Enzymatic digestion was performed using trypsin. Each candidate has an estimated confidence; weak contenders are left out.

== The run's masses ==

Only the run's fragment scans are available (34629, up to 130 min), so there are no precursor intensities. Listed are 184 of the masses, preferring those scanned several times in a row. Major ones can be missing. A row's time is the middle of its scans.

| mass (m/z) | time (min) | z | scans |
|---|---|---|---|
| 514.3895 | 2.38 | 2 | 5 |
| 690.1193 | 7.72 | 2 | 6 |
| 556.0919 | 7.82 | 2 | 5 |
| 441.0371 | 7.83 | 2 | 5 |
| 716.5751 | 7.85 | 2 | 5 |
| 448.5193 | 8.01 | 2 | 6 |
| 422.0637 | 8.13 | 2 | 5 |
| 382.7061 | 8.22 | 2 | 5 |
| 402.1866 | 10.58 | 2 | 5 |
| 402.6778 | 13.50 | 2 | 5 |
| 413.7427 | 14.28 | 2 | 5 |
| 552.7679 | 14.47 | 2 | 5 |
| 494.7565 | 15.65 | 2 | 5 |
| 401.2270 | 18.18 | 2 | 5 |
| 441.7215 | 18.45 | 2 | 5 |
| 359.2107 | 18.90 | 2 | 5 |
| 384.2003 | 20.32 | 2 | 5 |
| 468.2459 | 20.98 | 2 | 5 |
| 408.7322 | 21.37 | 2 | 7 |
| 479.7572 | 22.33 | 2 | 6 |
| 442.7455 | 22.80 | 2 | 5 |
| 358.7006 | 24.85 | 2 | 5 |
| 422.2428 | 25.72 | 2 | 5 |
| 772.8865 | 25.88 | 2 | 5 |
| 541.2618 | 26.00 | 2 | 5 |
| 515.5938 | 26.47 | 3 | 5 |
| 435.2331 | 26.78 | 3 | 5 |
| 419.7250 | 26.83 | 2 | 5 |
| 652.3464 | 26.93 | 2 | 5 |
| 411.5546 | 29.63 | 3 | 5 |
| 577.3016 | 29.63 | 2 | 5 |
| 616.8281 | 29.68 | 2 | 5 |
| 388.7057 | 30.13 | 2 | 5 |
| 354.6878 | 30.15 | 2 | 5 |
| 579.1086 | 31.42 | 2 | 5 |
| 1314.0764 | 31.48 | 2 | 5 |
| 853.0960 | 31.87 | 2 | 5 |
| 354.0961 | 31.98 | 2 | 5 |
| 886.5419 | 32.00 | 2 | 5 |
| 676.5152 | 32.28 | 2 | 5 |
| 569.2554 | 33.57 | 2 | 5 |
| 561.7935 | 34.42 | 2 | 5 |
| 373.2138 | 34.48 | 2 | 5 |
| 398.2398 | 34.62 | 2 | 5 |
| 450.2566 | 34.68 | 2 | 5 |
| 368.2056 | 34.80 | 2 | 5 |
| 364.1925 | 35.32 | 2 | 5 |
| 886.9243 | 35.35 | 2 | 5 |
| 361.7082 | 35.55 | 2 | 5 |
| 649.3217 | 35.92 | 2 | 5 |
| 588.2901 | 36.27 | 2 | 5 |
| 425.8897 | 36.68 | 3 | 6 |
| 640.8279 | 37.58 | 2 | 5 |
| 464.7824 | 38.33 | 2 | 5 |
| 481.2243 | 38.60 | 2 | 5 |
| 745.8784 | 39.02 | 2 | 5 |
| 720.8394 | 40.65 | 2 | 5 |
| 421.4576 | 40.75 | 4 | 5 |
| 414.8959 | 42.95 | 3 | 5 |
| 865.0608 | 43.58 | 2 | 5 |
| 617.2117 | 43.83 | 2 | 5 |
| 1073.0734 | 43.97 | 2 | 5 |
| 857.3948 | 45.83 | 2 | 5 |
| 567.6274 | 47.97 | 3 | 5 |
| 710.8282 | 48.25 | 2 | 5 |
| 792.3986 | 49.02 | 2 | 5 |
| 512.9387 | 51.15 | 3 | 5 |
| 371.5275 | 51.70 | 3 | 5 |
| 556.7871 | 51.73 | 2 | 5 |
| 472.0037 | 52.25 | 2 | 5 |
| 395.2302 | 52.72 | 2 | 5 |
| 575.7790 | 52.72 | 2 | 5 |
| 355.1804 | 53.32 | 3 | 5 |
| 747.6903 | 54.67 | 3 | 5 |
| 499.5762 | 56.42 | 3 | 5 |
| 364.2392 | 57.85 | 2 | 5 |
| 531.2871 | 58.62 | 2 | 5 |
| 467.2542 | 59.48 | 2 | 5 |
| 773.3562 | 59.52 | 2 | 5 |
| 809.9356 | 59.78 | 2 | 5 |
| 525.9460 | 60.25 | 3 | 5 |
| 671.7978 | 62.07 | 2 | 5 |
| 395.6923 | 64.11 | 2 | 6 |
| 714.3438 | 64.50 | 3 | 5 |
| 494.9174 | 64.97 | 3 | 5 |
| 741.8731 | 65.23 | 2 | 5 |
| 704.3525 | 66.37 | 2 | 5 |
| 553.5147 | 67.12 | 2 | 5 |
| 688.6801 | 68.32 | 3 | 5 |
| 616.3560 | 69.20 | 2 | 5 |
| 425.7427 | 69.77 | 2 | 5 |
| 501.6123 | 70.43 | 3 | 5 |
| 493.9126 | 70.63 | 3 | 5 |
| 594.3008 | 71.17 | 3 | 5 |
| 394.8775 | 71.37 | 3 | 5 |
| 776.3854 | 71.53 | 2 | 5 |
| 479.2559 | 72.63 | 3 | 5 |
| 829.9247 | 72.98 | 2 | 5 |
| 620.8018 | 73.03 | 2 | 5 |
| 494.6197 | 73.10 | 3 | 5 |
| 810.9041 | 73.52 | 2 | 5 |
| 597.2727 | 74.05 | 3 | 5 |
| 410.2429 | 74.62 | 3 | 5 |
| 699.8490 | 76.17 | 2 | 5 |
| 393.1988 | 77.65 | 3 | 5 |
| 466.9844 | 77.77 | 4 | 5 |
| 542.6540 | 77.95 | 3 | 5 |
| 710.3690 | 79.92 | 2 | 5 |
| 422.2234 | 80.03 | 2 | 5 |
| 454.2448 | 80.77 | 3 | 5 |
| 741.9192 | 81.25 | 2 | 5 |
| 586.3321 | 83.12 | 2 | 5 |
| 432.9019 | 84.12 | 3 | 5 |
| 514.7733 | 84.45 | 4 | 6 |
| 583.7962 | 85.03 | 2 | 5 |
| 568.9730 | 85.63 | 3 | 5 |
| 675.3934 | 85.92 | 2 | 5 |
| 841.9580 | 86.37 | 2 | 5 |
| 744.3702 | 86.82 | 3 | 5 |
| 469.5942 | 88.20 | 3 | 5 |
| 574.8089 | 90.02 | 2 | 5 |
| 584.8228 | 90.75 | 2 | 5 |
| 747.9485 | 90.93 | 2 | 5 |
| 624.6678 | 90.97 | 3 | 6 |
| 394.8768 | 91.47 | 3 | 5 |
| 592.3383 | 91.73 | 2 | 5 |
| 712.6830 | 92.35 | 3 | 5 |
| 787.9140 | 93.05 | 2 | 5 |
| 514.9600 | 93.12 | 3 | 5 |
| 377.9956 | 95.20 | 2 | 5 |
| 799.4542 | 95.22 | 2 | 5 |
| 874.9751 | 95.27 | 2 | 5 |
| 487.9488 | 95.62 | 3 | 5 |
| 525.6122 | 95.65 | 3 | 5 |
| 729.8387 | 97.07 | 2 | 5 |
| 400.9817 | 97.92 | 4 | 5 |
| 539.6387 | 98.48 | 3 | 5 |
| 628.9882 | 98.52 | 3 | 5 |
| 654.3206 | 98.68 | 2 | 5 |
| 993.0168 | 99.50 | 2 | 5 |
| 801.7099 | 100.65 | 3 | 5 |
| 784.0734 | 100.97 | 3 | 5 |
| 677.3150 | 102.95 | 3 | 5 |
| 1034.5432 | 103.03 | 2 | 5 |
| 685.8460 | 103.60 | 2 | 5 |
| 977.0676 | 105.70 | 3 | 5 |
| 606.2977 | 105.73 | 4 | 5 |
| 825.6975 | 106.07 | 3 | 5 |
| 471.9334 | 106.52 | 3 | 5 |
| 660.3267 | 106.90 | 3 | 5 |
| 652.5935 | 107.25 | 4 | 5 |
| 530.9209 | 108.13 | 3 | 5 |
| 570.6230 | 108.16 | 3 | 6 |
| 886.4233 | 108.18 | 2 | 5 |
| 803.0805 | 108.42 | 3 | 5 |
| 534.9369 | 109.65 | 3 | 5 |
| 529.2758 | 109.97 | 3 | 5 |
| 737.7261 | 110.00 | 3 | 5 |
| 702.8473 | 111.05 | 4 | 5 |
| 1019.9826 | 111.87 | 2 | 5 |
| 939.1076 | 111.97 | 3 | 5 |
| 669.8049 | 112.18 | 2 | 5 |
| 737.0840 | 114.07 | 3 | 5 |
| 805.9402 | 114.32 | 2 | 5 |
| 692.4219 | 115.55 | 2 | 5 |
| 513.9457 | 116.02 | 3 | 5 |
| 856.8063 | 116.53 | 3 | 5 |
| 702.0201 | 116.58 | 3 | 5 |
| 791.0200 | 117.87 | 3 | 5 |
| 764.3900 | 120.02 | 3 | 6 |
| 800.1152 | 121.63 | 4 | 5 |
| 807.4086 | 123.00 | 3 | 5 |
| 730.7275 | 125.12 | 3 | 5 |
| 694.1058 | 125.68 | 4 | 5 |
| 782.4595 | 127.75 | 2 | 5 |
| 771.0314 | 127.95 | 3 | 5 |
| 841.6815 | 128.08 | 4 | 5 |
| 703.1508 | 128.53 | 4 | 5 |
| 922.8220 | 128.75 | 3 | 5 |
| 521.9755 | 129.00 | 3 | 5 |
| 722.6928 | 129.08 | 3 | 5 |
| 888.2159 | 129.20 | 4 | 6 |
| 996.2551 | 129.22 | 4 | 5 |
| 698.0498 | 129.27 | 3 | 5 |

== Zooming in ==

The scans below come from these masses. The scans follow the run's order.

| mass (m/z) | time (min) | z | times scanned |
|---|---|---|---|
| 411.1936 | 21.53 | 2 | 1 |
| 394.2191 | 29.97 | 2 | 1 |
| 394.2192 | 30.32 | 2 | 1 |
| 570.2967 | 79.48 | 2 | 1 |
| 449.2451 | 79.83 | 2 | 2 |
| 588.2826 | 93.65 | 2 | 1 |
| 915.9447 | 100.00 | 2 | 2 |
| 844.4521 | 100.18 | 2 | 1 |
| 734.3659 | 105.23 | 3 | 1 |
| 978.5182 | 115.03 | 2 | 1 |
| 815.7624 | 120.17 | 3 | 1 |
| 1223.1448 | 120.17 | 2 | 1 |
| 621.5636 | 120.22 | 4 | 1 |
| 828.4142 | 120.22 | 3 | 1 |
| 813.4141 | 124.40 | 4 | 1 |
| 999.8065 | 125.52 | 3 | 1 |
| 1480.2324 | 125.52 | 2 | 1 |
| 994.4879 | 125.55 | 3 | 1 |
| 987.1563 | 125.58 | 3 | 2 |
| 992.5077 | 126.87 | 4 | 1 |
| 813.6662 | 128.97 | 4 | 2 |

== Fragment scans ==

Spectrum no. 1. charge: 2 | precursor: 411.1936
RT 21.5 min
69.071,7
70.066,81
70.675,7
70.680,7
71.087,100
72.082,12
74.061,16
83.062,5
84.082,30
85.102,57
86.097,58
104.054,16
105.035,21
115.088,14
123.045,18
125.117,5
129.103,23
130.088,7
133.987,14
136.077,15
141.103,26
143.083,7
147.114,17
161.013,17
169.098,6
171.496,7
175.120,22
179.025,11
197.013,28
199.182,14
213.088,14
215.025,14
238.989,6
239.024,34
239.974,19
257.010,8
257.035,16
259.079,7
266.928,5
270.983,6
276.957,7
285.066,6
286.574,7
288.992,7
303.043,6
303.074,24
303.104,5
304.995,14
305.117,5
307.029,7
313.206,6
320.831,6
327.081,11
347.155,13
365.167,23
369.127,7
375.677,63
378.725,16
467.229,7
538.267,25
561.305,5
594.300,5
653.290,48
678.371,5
Interpreted peaks: 175.120 [y1], 467.229 [y3], 538.267 [y4], 653.290 [y5], 375.677 [y6 2+], 169.098 [b2], 141.103 [a2], 70.066 [Imm-P], 136.077 [Imm-Y]
Peptide: APDAYER
P(correct): 85%

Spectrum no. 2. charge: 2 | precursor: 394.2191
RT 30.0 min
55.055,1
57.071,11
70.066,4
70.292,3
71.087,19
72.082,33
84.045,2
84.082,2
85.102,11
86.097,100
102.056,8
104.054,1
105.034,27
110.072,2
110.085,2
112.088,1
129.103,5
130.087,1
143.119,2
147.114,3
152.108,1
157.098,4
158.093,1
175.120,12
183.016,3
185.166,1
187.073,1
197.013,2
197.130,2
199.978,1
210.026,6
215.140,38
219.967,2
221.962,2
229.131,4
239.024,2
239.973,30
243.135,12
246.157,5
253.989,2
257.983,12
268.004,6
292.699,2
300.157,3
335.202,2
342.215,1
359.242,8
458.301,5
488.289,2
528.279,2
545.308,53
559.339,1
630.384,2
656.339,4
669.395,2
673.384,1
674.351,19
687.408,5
Interpreted peaks: 175.120 [y1], 246.157 [y2], 359.242 [y3], 488.289 [y4], 545.308 [y5], 674.351 [y6], 243.135 [b2], 300.157 [b3], 158.093 [y1-NH3], 229.131 [y2-NH3], 342.215 [y3-NH3], 528.279 [y5-NH3], 656.339 [y6-H2O], 215.140 [a2], 187.073 [internal EG], 84.045 [Imm-E-H2O], 86.097 [Imm-L/I], 102.056 [Imm-E], 112.088 [Imm-R-NH3]
Peptide: LEGEIAR
P(correct): 99%

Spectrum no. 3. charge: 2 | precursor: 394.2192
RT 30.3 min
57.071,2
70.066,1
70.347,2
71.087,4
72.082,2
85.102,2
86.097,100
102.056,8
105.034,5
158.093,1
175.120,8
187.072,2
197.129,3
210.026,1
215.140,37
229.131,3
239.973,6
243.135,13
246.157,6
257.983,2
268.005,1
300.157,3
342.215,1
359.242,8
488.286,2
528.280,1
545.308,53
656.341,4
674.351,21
Same precursor as scan 2 and at about the same time. Shared peaks include scan 2's b2, b3, y1, y2, y3, y4, y5 and y6.
Interpreted peaks: 175.120 [y1], 246.157 [y2], 359.242 [y3], 488.286 [y4], 545.308 [y5], 674.351 [y6], 243.135 [b2], 300.157 [b3], 158.093 [y1-NH3], 229.131 [y2-NH3], 342.215 [y3-NH3], 528.280 [y5-NH3], 656.341 [y6-H2O], 215.140 [a2], 187.072 [internal EG], 86.097 [Imm-L/I], 102.056 [Imm-E]
Peptide: LEGEIAR
P(correct): 99%

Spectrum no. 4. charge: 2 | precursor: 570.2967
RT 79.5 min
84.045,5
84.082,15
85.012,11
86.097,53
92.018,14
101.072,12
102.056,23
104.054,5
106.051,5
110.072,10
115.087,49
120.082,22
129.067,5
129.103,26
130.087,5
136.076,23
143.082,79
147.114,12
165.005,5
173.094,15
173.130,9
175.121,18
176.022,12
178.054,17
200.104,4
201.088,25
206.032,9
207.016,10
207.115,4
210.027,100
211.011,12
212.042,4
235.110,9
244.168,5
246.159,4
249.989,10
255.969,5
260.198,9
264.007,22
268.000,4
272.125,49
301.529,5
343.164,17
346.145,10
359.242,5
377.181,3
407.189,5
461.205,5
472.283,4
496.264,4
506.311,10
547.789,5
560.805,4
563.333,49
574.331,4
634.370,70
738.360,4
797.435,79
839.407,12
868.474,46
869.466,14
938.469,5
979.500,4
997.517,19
Interpreted peaks: 175.121 [y1], 246.159 [y2], 359.242 [y3], 506.311 [y4], 563.333 [y5], 634.370 [y6], 797.435 [y7], 868.474 [y8], 997.517 [y9], 143.082 [b2], 272.125 [b3], 343.164 [b4], 979.500 [y9-H2O], 115.087 [a2], 101.072 [internal AG-CO], 129.067 [internal AG], 173.094 [internal AE-CO], 201.088 [internal AE], 207.115 [internal AY-CO], 235.110 [internal AY], 84.045 [Imm-E-H2O], 86.097 [Imm-L/I], 102.056 [Imm-E], 120.082 [Imm-F], 136.076 [Imm-Y]
Peptide: AAEAYAGFLAR
P(correct): 99%

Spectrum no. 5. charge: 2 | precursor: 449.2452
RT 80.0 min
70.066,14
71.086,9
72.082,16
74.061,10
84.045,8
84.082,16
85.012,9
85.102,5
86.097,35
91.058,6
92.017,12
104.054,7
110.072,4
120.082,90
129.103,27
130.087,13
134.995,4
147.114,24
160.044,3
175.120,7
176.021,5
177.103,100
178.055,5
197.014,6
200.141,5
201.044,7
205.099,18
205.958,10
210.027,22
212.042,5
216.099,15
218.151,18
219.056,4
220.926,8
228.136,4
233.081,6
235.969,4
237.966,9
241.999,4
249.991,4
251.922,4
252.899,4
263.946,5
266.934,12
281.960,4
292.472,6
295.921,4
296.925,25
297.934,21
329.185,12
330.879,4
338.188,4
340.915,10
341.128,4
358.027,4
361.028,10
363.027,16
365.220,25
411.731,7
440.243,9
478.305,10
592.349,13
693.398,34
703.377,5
Interpreted peaks: 147.114 [y1], 218.151 [y2], 365.220 [y3], 478.305 [y4], 592.349 [y5], 693.398 [y6], 205.099 [b2], 129.103 [y1-H2O], 130.087 [y1-NH3], 200.141 [y2-H2O], 411.731 [y7-H2O 2+], 177.103 [a2], 440.243 [prec-H2O 2+], 216.099 [internal TN], 228.136 [internal NI], 329.185 [internal TNI], 74.061 [Imm-T], 84.082 [Imm-K-NH3], 86.097 [Imm-L/I], 120.082 [Imm-F]
Peptide: GFTNIFAK
P(correct): 99%

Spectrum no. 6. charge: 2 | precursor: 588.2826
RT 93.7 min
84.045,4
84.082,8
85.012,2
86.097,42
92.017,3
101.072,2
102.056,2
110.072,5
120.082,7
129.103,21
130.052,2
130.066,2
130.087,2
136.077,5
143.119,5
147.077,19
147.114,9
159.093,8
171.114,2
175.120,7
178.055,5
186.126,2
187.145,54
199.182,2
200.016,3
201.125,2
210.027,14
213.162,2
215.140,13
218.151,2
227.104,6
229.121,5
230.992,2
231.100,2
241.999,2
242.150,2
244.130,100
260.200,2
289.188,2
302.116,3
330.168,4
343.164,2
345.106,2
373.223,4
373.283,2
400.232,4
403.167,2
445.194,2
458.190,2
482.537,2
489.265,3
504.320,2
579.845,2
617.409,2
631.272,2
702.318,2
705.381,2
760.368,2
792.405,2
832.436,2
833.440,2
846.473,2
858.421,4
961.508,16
Interpreted peaks: 147.077 [y1], 244.130 [y2], 302.116 [b2], 403.167 [b3], 631.272 [b5], 130.052 [y1-NH3], 227.104 [y2-NH3], 187.145 [internal TL-CO], 201.125 [internal EV-CO], 215.140 [internal TL], 229.121 [internal EV], 231.100 [internal TE], 330.168 [internal TEV], 445.194 [internal DTEV], 84.045 [Imm-E-H2O], 86.097 [Imm-L/I], 101.072 [Imm-Q], 102.056 [Imm-E], 159.093 [Imm-W]
Peptide: WDTEVSTLPQ
P(correct): 50%

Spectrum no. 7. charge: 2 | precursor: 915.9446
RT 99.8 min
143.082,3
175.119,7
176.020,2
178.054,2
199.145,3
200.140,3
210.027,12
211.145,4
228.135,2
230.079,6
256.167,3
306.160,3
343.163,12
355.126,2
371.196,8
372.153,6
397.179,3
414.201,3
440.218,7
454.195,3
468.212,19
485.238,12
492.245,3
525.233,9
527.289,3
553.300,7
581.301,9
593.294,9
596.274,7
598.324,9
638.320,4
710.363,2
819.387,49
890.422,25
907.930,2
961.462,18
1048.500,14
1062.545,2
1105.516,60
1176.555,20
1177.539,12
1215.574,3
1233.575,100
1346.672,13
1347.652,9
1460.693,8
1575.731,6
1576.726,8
Interpreted peaks: 175.119 [y1], 306.160 [y2], 492.245 [y3], 593.294 [y4], 819.387 [y6], 890.422 [y7], 961.462 [y8], 1048.500 [y9], 1105.516 [y10], 1176.555 [y11], 1233.575 [y12], 1346.672 [y13], 1460.693 [y14], 1575.731 [y15], 143.082 [b2], 256.167 [b3], 371.196 [b4], 485.238 [b5], 598.324 [b6], 1215.574 [y12-H2O], 468.212 [b5-NH3], 581.301 [b6-NH3], 638.320 [b7-NH3], 200.140 [internal NL-CO], 228.135 [internal NL], 230.079 [internal DN], 343.163 [internal IDN], 414.201 [internal AIDN], 1576.726 [y15 iso1]
Peptide: AAIDNLGAGSAAPETWMR
P(correct): 99%

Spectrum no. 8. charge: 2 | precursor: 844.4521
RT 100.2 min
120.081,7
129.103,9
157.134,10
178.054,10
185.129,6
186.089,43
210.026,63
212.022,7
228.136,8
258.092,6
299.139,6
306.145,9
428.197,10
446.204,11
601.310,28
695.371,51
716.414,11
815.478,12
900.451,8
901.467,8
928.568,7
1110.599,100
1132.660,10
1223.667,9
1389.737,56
Interpreted peaks: 716.414 [y7], 815.478 [y8], 928.568 [y9], 1132.660 [y11], 1389.737 [y13], 695.371 [y13 2+], 186.089 [b2], 228.136 [internal GVA], 428.197 [internal IPC[+57.0215]G], 120.081 [Imm-F]
Peptide: GQIPC[+57.0215]GFIVLNSGVAR
P(correct): 90%

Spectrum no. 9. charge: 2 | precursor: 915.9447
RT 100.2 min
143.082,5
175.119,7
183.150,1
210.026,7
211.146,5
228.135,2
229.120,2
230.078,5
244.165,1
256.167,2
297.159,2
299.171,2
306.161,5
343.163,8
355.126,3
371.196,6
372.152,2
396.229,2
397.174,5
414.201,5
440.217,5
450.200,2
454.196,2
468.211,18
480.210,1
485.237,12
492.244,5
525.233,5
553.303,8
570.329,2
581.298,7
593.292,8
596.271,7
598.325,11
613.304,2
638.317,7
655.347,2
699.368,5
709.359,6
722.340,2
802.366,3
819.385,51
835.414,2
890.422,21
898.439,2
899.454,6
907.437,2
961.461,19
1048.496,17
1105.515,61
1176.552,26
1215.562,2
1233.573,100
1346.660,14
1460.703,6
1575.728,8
The same precursor as scan 7 and at about the same time. Recurring here: that scan's y8, y9, y10, y11, y12, y13, y14 and y15.
Interpreted peaks: 175.119 [y1], 306.161 [y2], 492.244 [y3], 593.292 [y4], 819.385 [y6], 890.422 [y7], 961.461 [y8], 1048.496 [y9], 1105.515 [y10], 1176.552 [y11], 1233.573 [y12], 1346.660 [y13], 1460.703 [y14], 1575.728 [y15], 143.082 [b2], 256.167 [b3], 371.196 [b4], 485.237 [b5], 598.325 [b6], 655.347 [b7], 802.366 [y6-NH3], 1215.562 [y12-H2O], 468.211 [b5-NH3], 581.298 [b6-NH3], 638.317 [b7-NH3], 709.359 [b8-NH3], 570.329 [a6], 907.437 [prec-NH3 2+], 228.135 [internal NL], 229.120 [internal ID], 230.078 [internal DN], 299.171 [internal LGAG], 343.163 [internal IDN], 414.201 [internal AIDN]
Peptide: AAIDNLGAGSAAPETWMR
P(correct): 99%

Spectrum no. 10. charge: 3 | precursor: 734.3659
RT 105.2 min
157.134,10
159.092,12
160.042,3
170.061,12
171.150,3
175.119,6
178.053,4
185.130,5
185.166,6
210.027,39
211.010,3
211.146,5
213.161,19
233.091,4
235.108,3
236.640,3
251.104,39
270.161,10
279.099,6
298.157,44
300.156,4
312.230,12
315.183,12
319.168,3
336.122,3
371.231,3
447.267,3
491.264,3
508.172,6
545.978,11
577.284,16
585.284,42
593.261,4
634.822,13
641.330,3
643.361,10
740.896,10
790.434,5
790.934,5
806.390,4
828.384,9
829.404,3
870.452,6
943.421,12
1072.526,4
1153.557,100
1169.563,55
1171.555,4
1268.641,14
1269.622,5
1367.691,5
Interpreted peaks: 175.119 [y1], 491.264 [y4], 870.452 [y7], 1072.526 [y9], 1169.563 [y10], 585.284 [y10 2+], 1268.641 [y11], 634.822 [y11 2+], 1367.691 [y12], 740.896 [y13 2+], 790.434 [y14 2+], 279.099 [b2], 336.122 [b3], 508.172 [b5], 251.104 [a2], 312.230 [internal VLV], 790.934 [y14 2+ iso1]
Peptide: DYGDGIVLVVPSDHEISTQR with an M+1 precursor
P(correct): 99%

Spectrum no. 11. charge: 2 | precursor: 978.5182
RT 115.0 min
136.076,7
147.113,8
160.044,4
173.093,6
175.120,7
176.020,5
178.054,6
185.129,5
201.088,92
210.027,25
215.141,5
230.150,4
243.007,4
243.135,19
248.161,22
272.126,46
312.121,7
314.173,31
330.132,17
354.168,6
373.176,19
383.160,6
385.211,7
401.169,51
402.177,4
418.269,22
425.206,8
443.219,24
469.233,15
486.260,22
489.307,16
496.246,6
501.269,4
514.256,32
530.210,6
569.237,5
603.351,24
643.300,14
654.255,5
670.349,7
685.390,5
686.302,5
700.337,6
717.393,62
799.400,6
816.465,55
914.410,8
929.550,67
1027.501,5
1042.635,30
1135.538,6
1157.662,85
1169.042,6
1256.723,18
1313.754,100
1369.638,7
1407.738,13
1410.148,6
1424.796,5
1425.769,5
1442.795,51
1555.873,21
Interpreted peaks: 147.113 [y1], 248.161 [y2], 418.269 [y4], 489.307 [y5], 603.351 [y6], 717.393 [y7], 816.465 [y8], 929.550 [y9], 1042.635 [y10], 1157.662 [y11], 1256.723 [y12], 1313.754 [y13], 1442.795 [y14], 1555.873 [y15], 201.088 [b2], 272.126 [b3], 401.169 [b4], 514.256 [b5], 643.300 [b6], 914.410 [b9], 1027.501 [b10], 230.150 [y2-H2O], 1424.796 [y14-H2O], 1425.769 [y14-NH3], 383.160 [b4-H2O], 496.246 [b5-H2O], 173.093 [a2], 373.176 [a4], 486.260 [a5], 215.141 [internal IT], 243.135 [internal EL], 312.121 [internal EAE-H2O], 314.173 [internal AEL], 330.132 [internal EAE], 385.211 [internal GVDI], 443.219 [internal EAEL]
Peptide: AEAELEGVDILVNNAGITK
P(correct): 99%

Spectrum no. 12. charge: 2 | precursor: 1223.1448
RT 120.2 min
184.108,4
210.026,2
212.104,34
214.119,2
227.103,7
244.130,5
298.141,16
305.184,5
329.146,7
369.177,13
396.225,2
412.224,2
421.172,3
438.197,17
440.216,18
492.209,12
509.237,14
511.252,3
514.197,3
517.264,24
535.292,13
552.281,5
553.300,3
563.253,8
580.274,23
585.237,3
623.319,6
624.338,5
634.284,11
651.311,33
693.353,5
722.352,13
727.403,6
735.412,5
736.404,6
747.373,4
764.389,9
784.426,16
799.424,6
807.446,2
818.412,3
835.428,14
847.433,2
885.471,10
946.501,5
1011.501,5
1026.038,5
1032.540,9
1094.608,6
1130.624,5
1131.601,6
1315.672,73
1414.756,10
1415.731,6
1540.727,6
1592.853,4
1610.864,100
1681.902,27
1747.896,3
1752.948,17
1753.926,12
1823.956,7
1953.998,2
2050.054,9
Interpreted peaks: 305.184 [y3], 517.264 [y5], 727.403 [y7], 784.426 [y8], 885.471 [y9], 1032.540 [y10], 1315.672 [y12], 1414.756 [y13], 1610.864 [y15], 1681.902 [y16], 1752.948 [y17], 1823.956 [y18], 2050.054 [y20], 396.225 [b4], 693.353 [b7], 764.389 [b8], 835.428 [b9], 1130.624 [b12], 1592.853 [y15-H2O], 747.373 [b8-NH3], 818.412 [b9-NH3], 736.404 [a8], 184.108 [internal PN-CO], 212.104 [internal PN], 214.119 [internal AAA], 227.103 [internal PE], 298.141 [internal PEA], 369.177 [internal PEAA], 438.197 [internal PNPE], 440.216 [internal PEAAA], 509.237 [internal PNPEA], 580.274 [internal PNPEAA]
Peptide: ALPNPEAAAPVVPWFTGPIPDGTK
P(correct): 99%

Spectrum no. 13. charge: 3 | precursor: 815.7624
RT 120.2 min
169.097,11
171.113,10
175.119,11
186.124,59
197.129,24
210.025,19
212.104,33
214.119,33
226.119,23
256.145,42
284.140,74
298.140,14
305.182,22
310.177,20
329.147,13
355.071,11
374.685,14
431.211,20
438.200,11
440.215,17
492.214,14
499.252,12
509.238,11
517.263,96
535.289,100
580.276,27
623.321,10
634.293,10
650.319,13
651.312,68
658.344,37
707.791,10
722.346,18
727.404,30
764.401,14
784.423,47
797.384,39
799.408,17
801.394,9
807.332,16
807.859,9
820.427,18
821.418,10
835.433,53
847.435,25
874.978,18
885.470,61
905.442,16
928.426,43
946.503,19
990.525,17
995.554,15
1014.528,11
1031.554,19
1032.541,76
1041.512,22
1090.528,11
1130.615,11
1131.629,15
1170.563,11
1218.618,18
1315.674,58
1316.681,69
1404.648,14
Same neutral mass as scan 12, at another charge and at about the same time. Recurring here: scan 12's b12, y3, y5, y7, y8, y9, y10 and y12.
Interpreted peaks: 305.182 [y3], 517.263 [y5], 727.404 [y7], 784.423 [y8], 885.470 [y9], 1032.541 [y10], 1218.618 [y11], 1315.674 [y12], 658.344 [y12 2+], 764.401 [b8], 835.433 [b9], 1031.554 [b11], 1130.615 [b12], 499.252 [y5-H2O], 1014.528 [b11-NH3], 298.140 [internal PEA], 431.211 [internal PWF], 438.200 [internal PNPE], 440.215 [internal PEAAA], 509.238 [internal PNPEA], 580.276 [internal PNPEAA], 1316.681 [y12 iso1]
Peptide: ALPNPEAAAPVVPWFTGPIPDGTK
P(correct): 90%
Likely co-fragmented peptide: NVDYVKDAPSWEIMFDPQYK/3 at m/z 815.72, with 214.119 [b2], 310.177 [y2], 329.147 [b3], 492.214 [b4], 535.289 [y4], 650.319 [y5], 797.384 [y6], 905.442 [b8], 928.426 [y7], 1041.512 [y8], 1404.648 [b12]

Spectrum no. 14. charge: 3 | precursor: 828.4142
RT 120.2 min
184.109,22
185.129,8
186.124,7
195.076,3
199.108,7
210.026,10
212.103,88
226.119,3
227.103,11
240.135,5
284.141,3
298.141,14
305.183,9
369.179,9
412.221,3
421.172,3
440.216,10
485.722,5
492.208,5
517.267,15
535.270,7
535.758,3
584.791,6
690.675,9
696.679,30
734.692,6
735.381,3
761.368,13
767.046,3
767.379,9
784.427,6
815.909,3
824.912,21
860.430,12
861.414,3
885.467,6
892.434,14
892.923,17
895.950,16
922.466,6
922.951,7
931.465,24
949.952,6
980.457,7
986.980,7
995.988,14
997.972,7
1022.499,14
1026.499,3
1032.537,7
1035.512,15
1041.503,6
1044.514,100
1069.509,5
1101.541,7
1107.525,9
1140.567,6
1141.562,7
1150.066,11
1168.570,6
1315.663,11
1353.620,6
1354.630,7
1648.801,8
Interpreted peaks: nothing assigned
Peptide: no reliable match

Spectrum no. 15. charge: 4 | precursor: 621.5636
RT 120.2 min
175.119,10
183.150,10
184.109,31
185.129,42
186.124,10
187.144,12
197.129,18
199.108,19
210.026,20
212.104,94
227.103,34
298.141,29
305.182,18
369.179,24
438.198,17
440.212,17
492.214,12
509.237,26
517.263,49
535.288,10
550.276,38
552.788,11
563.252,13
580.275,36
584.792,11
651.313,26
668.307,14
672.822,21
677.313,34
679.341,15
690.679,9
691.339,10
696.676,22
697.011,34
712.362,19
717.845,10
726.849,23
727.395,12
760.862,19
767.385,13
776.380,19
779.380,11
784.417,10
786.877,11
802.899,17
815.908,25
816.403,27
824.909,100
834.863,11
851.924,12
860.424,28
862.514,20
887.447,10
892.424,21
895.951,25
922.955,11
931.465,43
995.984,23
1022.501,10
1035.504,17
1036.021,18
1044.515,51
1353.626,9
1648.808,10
Interpreted peaks: nothing assigned
Peptide: none found

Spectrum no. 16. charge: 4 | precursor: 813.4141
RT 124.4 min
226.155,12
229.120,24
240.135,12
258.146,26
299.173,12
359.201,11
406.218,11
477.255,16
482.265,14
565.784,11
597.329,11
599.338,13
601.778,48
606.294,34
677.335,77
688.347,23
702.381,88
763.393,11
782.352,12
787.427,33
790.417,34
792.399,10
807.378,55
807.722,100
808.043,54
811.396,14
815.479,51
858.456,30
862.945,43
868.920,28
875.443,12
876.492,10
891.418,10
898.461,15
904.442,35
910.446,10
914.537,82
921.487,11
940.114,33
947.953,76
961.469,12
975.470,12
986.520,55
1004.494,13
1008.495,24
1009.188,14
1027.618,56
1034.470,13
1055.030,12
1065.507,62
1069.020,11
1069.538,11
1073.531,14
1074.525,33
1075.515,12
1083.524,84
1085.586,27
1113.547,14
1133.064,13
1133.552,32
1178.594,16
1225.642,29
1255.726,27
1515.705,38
Interpreted peaks: 406.218 [y3], 477.255 [y4], 606.294 [y5], 677.335 [y6], 790.417 [y7], 1008.495 [y9], 1065.507 [y10], 1178.594 [y11], 811.396 [y15 2+], 868.920 [y16 2+], 904.442 [y17 2+], 947.953 [y18 2+], 1004.494 [y19 2+], 1055.030 [y20 2+], 1083.524 [y21 2+], 1133.064 [y22 2+], 688.347 [b6], 787.427 [b7], 858.456 [b8], 986.520 [b9], 1085.586 [b10], 258.146 [y2-NH3], 1074.525 [y21-H2O 2+], 1225.642 [b12-H2O], 1113.547 [b22-NH3 2+], 229.120 [internal EV], 299.173 [internal VAQ]
Peptide: IKTSEEVAQVGTISAN[+0.9840]GEKEIGSMIAEAMQK
P(correct): 98%

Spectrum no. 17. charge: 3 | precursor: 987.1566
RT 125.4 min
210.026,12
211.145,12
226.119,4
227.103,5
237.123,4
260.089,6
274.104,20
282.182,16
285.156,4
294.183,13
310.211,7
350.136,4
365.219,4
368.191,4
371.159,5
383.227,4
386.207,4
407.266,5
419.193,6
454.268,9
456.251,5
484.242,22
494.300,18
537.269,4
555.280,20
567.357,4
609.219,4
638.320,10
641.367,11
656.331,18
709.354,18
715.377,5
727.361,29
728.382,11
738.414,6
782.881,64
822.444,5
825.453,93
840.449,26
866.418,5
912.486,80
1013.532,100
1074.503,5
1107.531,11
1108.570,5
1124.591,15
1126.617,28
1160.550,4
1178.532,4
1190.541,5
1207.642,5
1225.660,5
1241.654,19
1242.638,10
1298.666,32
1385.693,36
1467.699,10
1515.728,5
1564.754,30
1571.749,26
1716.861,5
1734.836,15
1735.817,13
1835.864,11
Interpreted peaks: 294.183 [y2], 407.266 [y3], 494.300 [y4], 641.367 [y5], 825.453 [y7], 912.486 [y8], 1013.532 [y9], 1126.617 [y10], 1241.654 [y11], 1298.666 [y12], 1385.693 [y13], 1571.749 [y15], 1734.836 [y16], 1835.864 [y17], 274.104 [b3], 371.159 [b4], 484.242 [b5], 555.280 [b6], 656.331 [b7], 727.361 [b8], 840.449 [b9], 1124.591 [b12], 1225.660 [b13], 537.269 [b6-H2O], 638.320 [b7-H2O], 709.354 [b8-H2O], 822.444 [b9-H2O], 1207.642 [b13-H2O], 211.145 [internal PI], 227.103 [internal EP], 260.089 [internal SGD], 282.182 [internal PIA], 285.156 [internal IGN], 350.136 [internal YGE], 383.227 [internal PIAT], 386.207 [internal GNLT], 419.193 [internal SPSF], 454.268 [internal PIATA]
Peptide: SGEPIATAIGNLTYGESGDLTSPSFSLFK
P(correct): 99%

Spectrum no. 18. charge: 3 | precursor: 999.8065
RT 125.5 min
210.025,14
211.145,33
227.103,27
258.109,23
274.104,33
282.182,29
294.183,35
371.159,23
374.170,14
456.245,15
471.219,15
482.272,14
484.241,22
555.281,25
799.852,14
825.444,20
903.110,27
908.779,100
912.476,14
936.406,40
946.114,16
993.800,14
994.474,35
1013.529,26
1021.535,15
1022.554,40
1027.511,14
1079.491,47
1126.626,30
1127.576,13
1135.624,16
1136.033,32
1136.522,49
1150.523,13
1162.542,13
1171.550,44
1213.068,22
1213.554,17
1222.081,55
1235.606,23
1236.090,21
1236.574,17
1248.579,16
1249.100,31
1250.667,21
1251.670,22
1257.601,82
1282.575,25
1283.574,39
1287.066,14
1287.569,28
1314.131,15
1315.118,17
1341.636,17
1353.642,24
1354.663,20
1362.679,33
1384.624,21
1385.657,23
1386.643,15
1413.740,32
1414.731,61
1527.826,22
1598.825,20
Interpreted peaks: 294.183 [y2], 825.444 [y7], 912.476 [y8], 1013.529 [y9], 1126.626 [y10], 1079.491 [y20 2+], 1136.033 [y21 2+], 1171.550 [y22 2+], 1222.081 [y23 2+], 1257.601 [y24 2+], 1314.131 [y25 2+], 1362.679 [y26 2+], 908.779 [y26 3+], 274.104 [b3], 371.159 [b4], 484.241 [b5], 555.281 [b6], 1162.542 [y22-H2O 2+], 1213.068 [y23-H2O 2+], 1213.554 [y23-NH3 2+], 1248.579 [y24-H2O 2+], 1249.100 [y24-NH3 2+], 1353.642 [y26-H2O 2+], 994.474 [b11-NH3], 456.245 [a5], 993.800 [prec-H2O 3+], 211.145 [internal PI], 227.103 [internal EP], 282.182 [internal PIA]
Peptide: SGEPIATAIGNLTYGESGDLTSPSFSLFK with a calcium ion in place of two protons (+37.947 Da); the site is not settled
P(correct): 40%

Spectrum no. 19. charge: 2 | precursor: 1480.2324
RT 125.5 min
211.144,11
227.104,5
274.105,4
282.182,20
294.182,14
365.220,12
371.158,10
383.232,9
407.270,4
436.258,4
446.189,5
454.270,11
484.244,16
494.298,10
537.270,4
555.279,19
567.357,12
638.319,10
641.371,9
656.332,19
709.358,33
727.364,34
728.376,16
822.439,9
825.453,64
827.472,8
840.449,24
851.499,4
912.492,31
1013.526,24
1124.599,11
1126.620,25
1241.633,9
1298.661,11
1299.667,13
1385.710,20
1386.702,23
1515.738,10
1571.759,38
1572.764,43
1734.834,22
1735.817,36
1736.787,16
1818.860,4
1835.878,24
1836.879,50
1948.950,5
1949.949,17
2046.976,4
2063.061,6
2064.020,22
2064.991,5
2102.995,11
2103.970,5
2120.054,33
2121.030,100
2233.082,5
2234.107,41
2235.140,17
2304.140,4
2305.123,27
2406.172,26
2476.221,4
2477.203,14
Same neutral mass as scan 17, in a different charge state and at about the same time. Shared peaks include that scan's y9, y10, y11, y12, y13, y15, y16 and y17.
Interpreted peaks: 294.182 [y2], 407.270 [y3], 494.298 [y4], 641.371 [y5], 825.453 [y7], 912.492 [y8], 1013.526 [y9], 1126.620 [y10], 1241.633 [y11], 1298.661 [y12], 1385.710 [y13], 1571.759 [y15], 1734.834 [y16], 1835.878 [y17], 1948.950 [y18], 2120.054 [y20], 2233.082 [y21], 2304.140 [y22], 2476.221 [y24], 274.105 [b3], 371.158 [b4], 484.244 [b5], 555.279 [b6], 656.332 [b7], 727.364 [b8], 840.449 [b9], 1124.599 [b12], 1818.860 [y17-NH3], 2102.995 [y20-NH3], 537.270 [b6-H2O], 638.319 [b7-H2O], 709.358 [b8-H2O], 822.439 [b9-H2O], 211.144 [internal PI], 227.104 [internal EP], 282.182 [internal PIA], 383.232 [internal PIAT], 454.270 [internal PIATA], 1299.667 [y12 iso1], 1386.702 [y13 iso1], 1572.764 [y15 iso1], 1836.879 [y17 iso1]
Peptide: SGEPIATAIGNLTYGESGDLTSPSFSLFK
P(correct): 99%

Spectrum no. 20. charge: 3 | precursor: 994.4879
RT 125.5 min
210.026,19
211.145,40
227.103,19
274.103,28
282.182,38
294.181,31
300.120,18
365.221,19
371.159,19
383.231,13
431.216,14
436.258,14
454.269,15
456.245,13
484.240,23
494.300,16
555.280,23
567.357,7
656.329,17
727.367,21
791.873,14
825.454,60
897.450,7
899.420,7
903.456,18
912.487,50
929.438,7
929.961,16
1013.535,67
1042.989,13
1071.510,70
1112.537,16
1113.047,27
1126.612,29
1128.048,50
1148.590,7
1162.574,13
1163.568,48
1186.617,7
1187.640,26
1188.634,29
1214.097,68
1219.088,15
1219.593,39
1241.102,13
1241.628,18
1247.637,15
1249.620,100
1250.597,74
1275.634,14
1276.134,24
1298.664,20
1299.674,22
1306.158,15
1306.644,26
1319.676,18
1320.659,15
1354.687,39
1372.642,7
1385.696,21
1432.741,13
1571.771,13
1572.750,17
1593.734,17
Against scan 19, this peptide measures about 21.99 Da heavier. The peaks in common include that scan's y4, y7, y8, y9, y10, y11, y12 and y13. Moved by the same mass: scan 19's y15 to 1593.734.
Interpreted peaks: 294.181 [y2], 494.300 [y4], 825.454 [y7], 912.487 [y8], 1013.535 [y9], 1126.612 [y10], 1241.628 [y11], 1298.664 [y12], 1385.696 [y13], 1593.734 [y15], 929.438 [y17 2+], 1042.989 [y19 2+], 1071.510 [y20 2+], 1128.048 [y21 2+], 1163.568 [y22 2+], 1214.097 [y23 2+], 1249.620 [y24 2+], 1306.158 [y25 2+], 1354.687 [y26 2+], 903.456 [y26 3+], 274.103 [b3], 371.159 [b4], 484.240 [b5], 555.280 [b6], 656.329 [b7], 727.367 [b8], 1241.102 [y24-NH3 2+], 456.245 [a5], 211.145 [internal PI], 227.103 [internal EP], 282.182 [internal PIA], 383.231 [internal PIAT], 454.269 [internal PIATA], 567.357 [internal PIATAI], 1299.674 [y12 iso1]
Peptide: SGEPIATAIGNLTYGESGDLTSPSFSLFK with a sodium ion in place of a proton (+21.982 Da); the site is not settled
P(correct): 90%

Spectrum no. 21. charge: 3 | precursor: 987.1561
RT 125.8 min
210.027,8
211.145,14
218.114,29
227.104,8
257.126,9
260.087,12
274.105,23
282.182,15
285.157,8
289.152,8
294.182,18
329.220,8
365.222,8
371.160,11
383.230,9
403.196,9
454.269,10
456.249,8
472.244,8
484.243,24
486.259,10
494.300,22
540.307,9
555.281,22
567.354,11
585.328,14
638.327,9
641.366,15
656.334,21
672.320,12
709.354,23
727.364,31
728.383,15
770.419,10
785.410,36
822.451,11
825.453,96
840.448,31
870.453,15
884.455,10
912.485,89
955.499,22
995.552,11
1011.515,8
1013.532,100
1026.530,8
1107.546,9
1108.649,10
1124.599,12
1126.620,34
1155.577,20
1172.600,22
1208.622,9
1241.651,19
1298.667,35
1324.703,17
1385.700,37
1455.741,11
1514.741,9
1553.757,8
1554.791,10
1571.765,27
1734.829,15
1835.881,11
The same precursor as scan 17 and at about the same time. The peaks in common include that scan's y9, y10, y11, y12, y13, y15, y16 and y17.
Interpreted peaks: 294.182 [y2], 494.300 [y4], 641.366 [y5], 825.453 [y7], 912.485 [y8], 1013.532 [y9], 1126.620 [y10], 1241.651 [y11], 1298.667 [y12], 1385.700 [y13], 1514.741 [y14], 1571.765 [y15], 1734.829 [y16], 1835.881 [y17], 274.105 [b3], 371.160 [b4], 484.243 [b5], 555.281 [b6], 656.334 [b7], 727.364 [b8], 840.448 [b9], 1011.515 [b11], 1124.599 [b12], 1553.757 [y15-H2O], 709.354 [b8-H2O], 1208.622 [b13-NH3], 456.249 [a5], 211.145 [internal PI], 227.104 [internal EP], 260.087 [internal SGD], 282.182 [internal PIA], 285.157 [internal IGN], 383.230 [internal PIAT], 454.269 [internal PIATA], 567.354 [internal PIATAI]
Peptide: SGEPIATAIGNLTYGESGDLTSPSFSLFK
P(correct): 99%

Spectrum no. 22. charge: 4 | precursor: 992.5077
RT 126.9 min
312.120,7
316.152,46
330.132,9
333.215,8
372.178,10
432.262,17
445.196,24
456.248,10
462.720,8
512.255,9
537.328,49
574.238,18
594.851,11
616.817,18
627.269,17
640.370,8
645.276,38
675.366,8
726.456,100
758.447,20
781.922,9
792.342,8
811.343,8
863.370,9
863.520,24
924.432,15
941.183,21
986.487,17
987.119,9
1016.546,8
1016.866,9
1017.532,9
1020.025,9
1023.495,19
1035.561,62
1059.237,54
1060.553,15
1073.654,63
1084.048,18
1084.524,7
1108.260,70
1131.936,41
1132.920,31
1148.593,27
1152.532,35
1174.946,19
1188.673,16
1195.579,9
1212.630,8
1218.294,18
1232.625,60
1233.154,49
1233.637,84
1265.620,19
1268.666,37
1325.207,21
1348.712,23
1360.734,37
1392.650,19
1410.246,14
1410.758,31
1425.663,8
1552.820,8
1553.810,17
Interpreted peaks: 726.456 [y6], 863.520 [y7], 432.262 [y7 2+], 1073.654 [y9], 537.328 [y9 2+], 1188.673 [y10], 594.851 [y10 2+], 1348.712 [y11], 781.922 [y13 2+], 1084.048 [y19 2+], 1233.154 [y22 2+], 1268.666 [y23 2+], 1325.207 [y24 2+], 1360.734 [y25 2+], 1410.246 [y26 2+], 1016.546 [y28 3+], 1552.820 [y29 2+], 1035.561 [y29 3+], 1059.237 [y30 3+], 1108.260 [y31 3+], 1131.936 [y32 3+], 1174.946 [y33 3+], 316.152 [b3], 445.196 [b4], 574.238 [b5], 645.276 [b6], 792.342 [b7], 863.370 [b8], 627.269 [b6-H2O], 312.120 [internal EEA-H2O], 330.132 [internal EEA], 372.178 [internal IEE], 1410.758 [y26 2+ iso1]
Peptide: SDIEEAFAGDIVALAGLKETTTGDTLC[+57.0215]DPLHPVILER
P(correct): 99%

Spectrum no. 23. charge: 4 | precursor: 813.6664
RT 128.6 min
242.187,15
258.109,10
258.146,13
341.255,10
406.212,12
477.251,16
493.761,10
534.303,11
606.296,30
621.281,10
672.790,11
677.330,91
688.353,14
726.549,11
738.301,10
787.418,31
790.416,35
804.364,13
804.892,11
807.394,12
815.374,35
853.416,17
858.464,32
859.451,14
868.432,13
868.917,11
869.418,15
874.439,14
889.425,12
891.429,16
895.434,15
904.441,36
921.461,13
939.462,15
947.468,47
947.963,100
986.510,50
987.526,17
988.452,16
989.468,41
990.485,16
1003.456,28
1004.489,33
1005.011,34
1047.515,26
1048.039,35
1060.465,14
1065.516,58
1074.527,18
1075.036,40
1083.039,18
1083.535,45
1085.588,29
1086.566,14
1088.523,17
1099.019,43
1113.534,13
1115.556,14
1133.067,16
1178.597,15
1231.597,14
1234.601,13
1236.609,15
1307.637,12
Interpreted peaks: 406.212 [y3], 477.251 [y4], 606.296 [y5], 677.330 [y6], 790.416 [y7], 921.461 [y8], 1065.516 [y10], 1178.597 [y11], 1307.637 [y12], 868.917 [y16 2+], 904.441 [y17 2+], 947.963 [y18 2+], 1004.489 [y19 2+], 1083.535 [y21 2+], 1133.067 [y22 2+], 242.187 [b2], 688.353 [b6], 787.418 [b7], 858.464 [b8], 986.510 [b9], 493.761 [b9 2+], 1085.588 [b10], 258.146 [y2-NH3], 990.485 [y9-H2O], 1047.515 [y10-H2O], 895.434 [y17-H2O 2+], 1074.527 [y21-H2O 2+], 869.418 [y16 2+ iso1], 1075.036 [y21-H2O 2+ iso1]
Peptide: IKTSEEVAQVGTISAN[+0.9840]GEKEIGSMIAEAMQK with an M+1 precursor
P(correct): 80%
Lower-ranked matches: IKTSEEVAQVGTISANGEKEIGSMIAEAMQK with an M+2 precursor 10%
A deamidated peptide is hard to tell from a heavier isotope of the unmodified one.

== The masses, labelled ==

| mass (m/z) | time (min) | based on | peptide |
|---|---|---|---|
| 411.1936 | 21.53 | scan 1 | APDAYER |
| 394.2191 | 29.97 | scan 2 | LEGEIAR |
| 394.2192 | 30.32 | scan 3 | LEGEIAR |
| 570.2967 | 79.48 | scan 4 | AAEAYAGFLAR |
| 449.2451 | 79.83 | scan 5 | GFTNIFAK |
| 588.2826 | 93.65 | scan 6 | WDTEVSTLPQ (uncertain) |
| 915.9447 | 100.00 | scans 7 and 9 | AAIDNLGAGSAAPETWMR |
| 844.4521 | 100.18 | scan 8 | GQIPC[+57.0215]GFIVLNSGVAR |
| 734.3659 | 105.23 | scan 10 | DYGDGIVLVVPSDHEISTQR with an M+1 precursor |
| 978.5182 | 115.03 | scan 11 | AEAELEGVDILVNNAGITK |
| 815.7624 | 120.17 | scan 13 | ALPNPEAAAPVVPWFTGPIPDGTK |
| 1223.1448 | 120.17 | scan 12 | ALPNPEAAAPVVPWFTGPIPDGTK |
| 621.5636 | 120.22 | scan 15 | no label |
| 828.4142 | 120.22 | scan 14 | no label |
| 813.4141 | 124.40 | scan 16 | IKTSEEVAQVGTISAN[+0.9840]GEKEIGSMIAEAMQK |
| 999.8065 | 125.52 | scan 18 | SGEPIATAIGNLTYGESGDLTSPSFSLFK with a calcium ion in place of two protons (+37.947 Da); the site is not settled (only a guess) |
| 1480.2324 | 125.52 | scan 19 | SGEPIATAIGNLTYGESGDLTSPSFSLFK |
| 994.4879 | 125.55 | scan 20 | SGEPIATAIGNLTYGESGDLTSPSFSLFK and a sodium ion in place of a proton (+21.982 Da), position not fixed by the fragments |
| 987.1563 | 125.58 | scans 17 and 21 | SGEPIATAIGNLTYGESGDLTSPSFSLFK |
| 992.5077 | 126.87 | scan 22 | SDIEEAFAGDIVALAGLKETTTGDTLC[+57.0215]DPLHPVILER |
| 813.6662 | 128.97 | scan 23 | IKTSEEVAQVGTISAN[+0.9840]GEKEIGSMIAEAMQK with an M+1 precursor (uncertain) |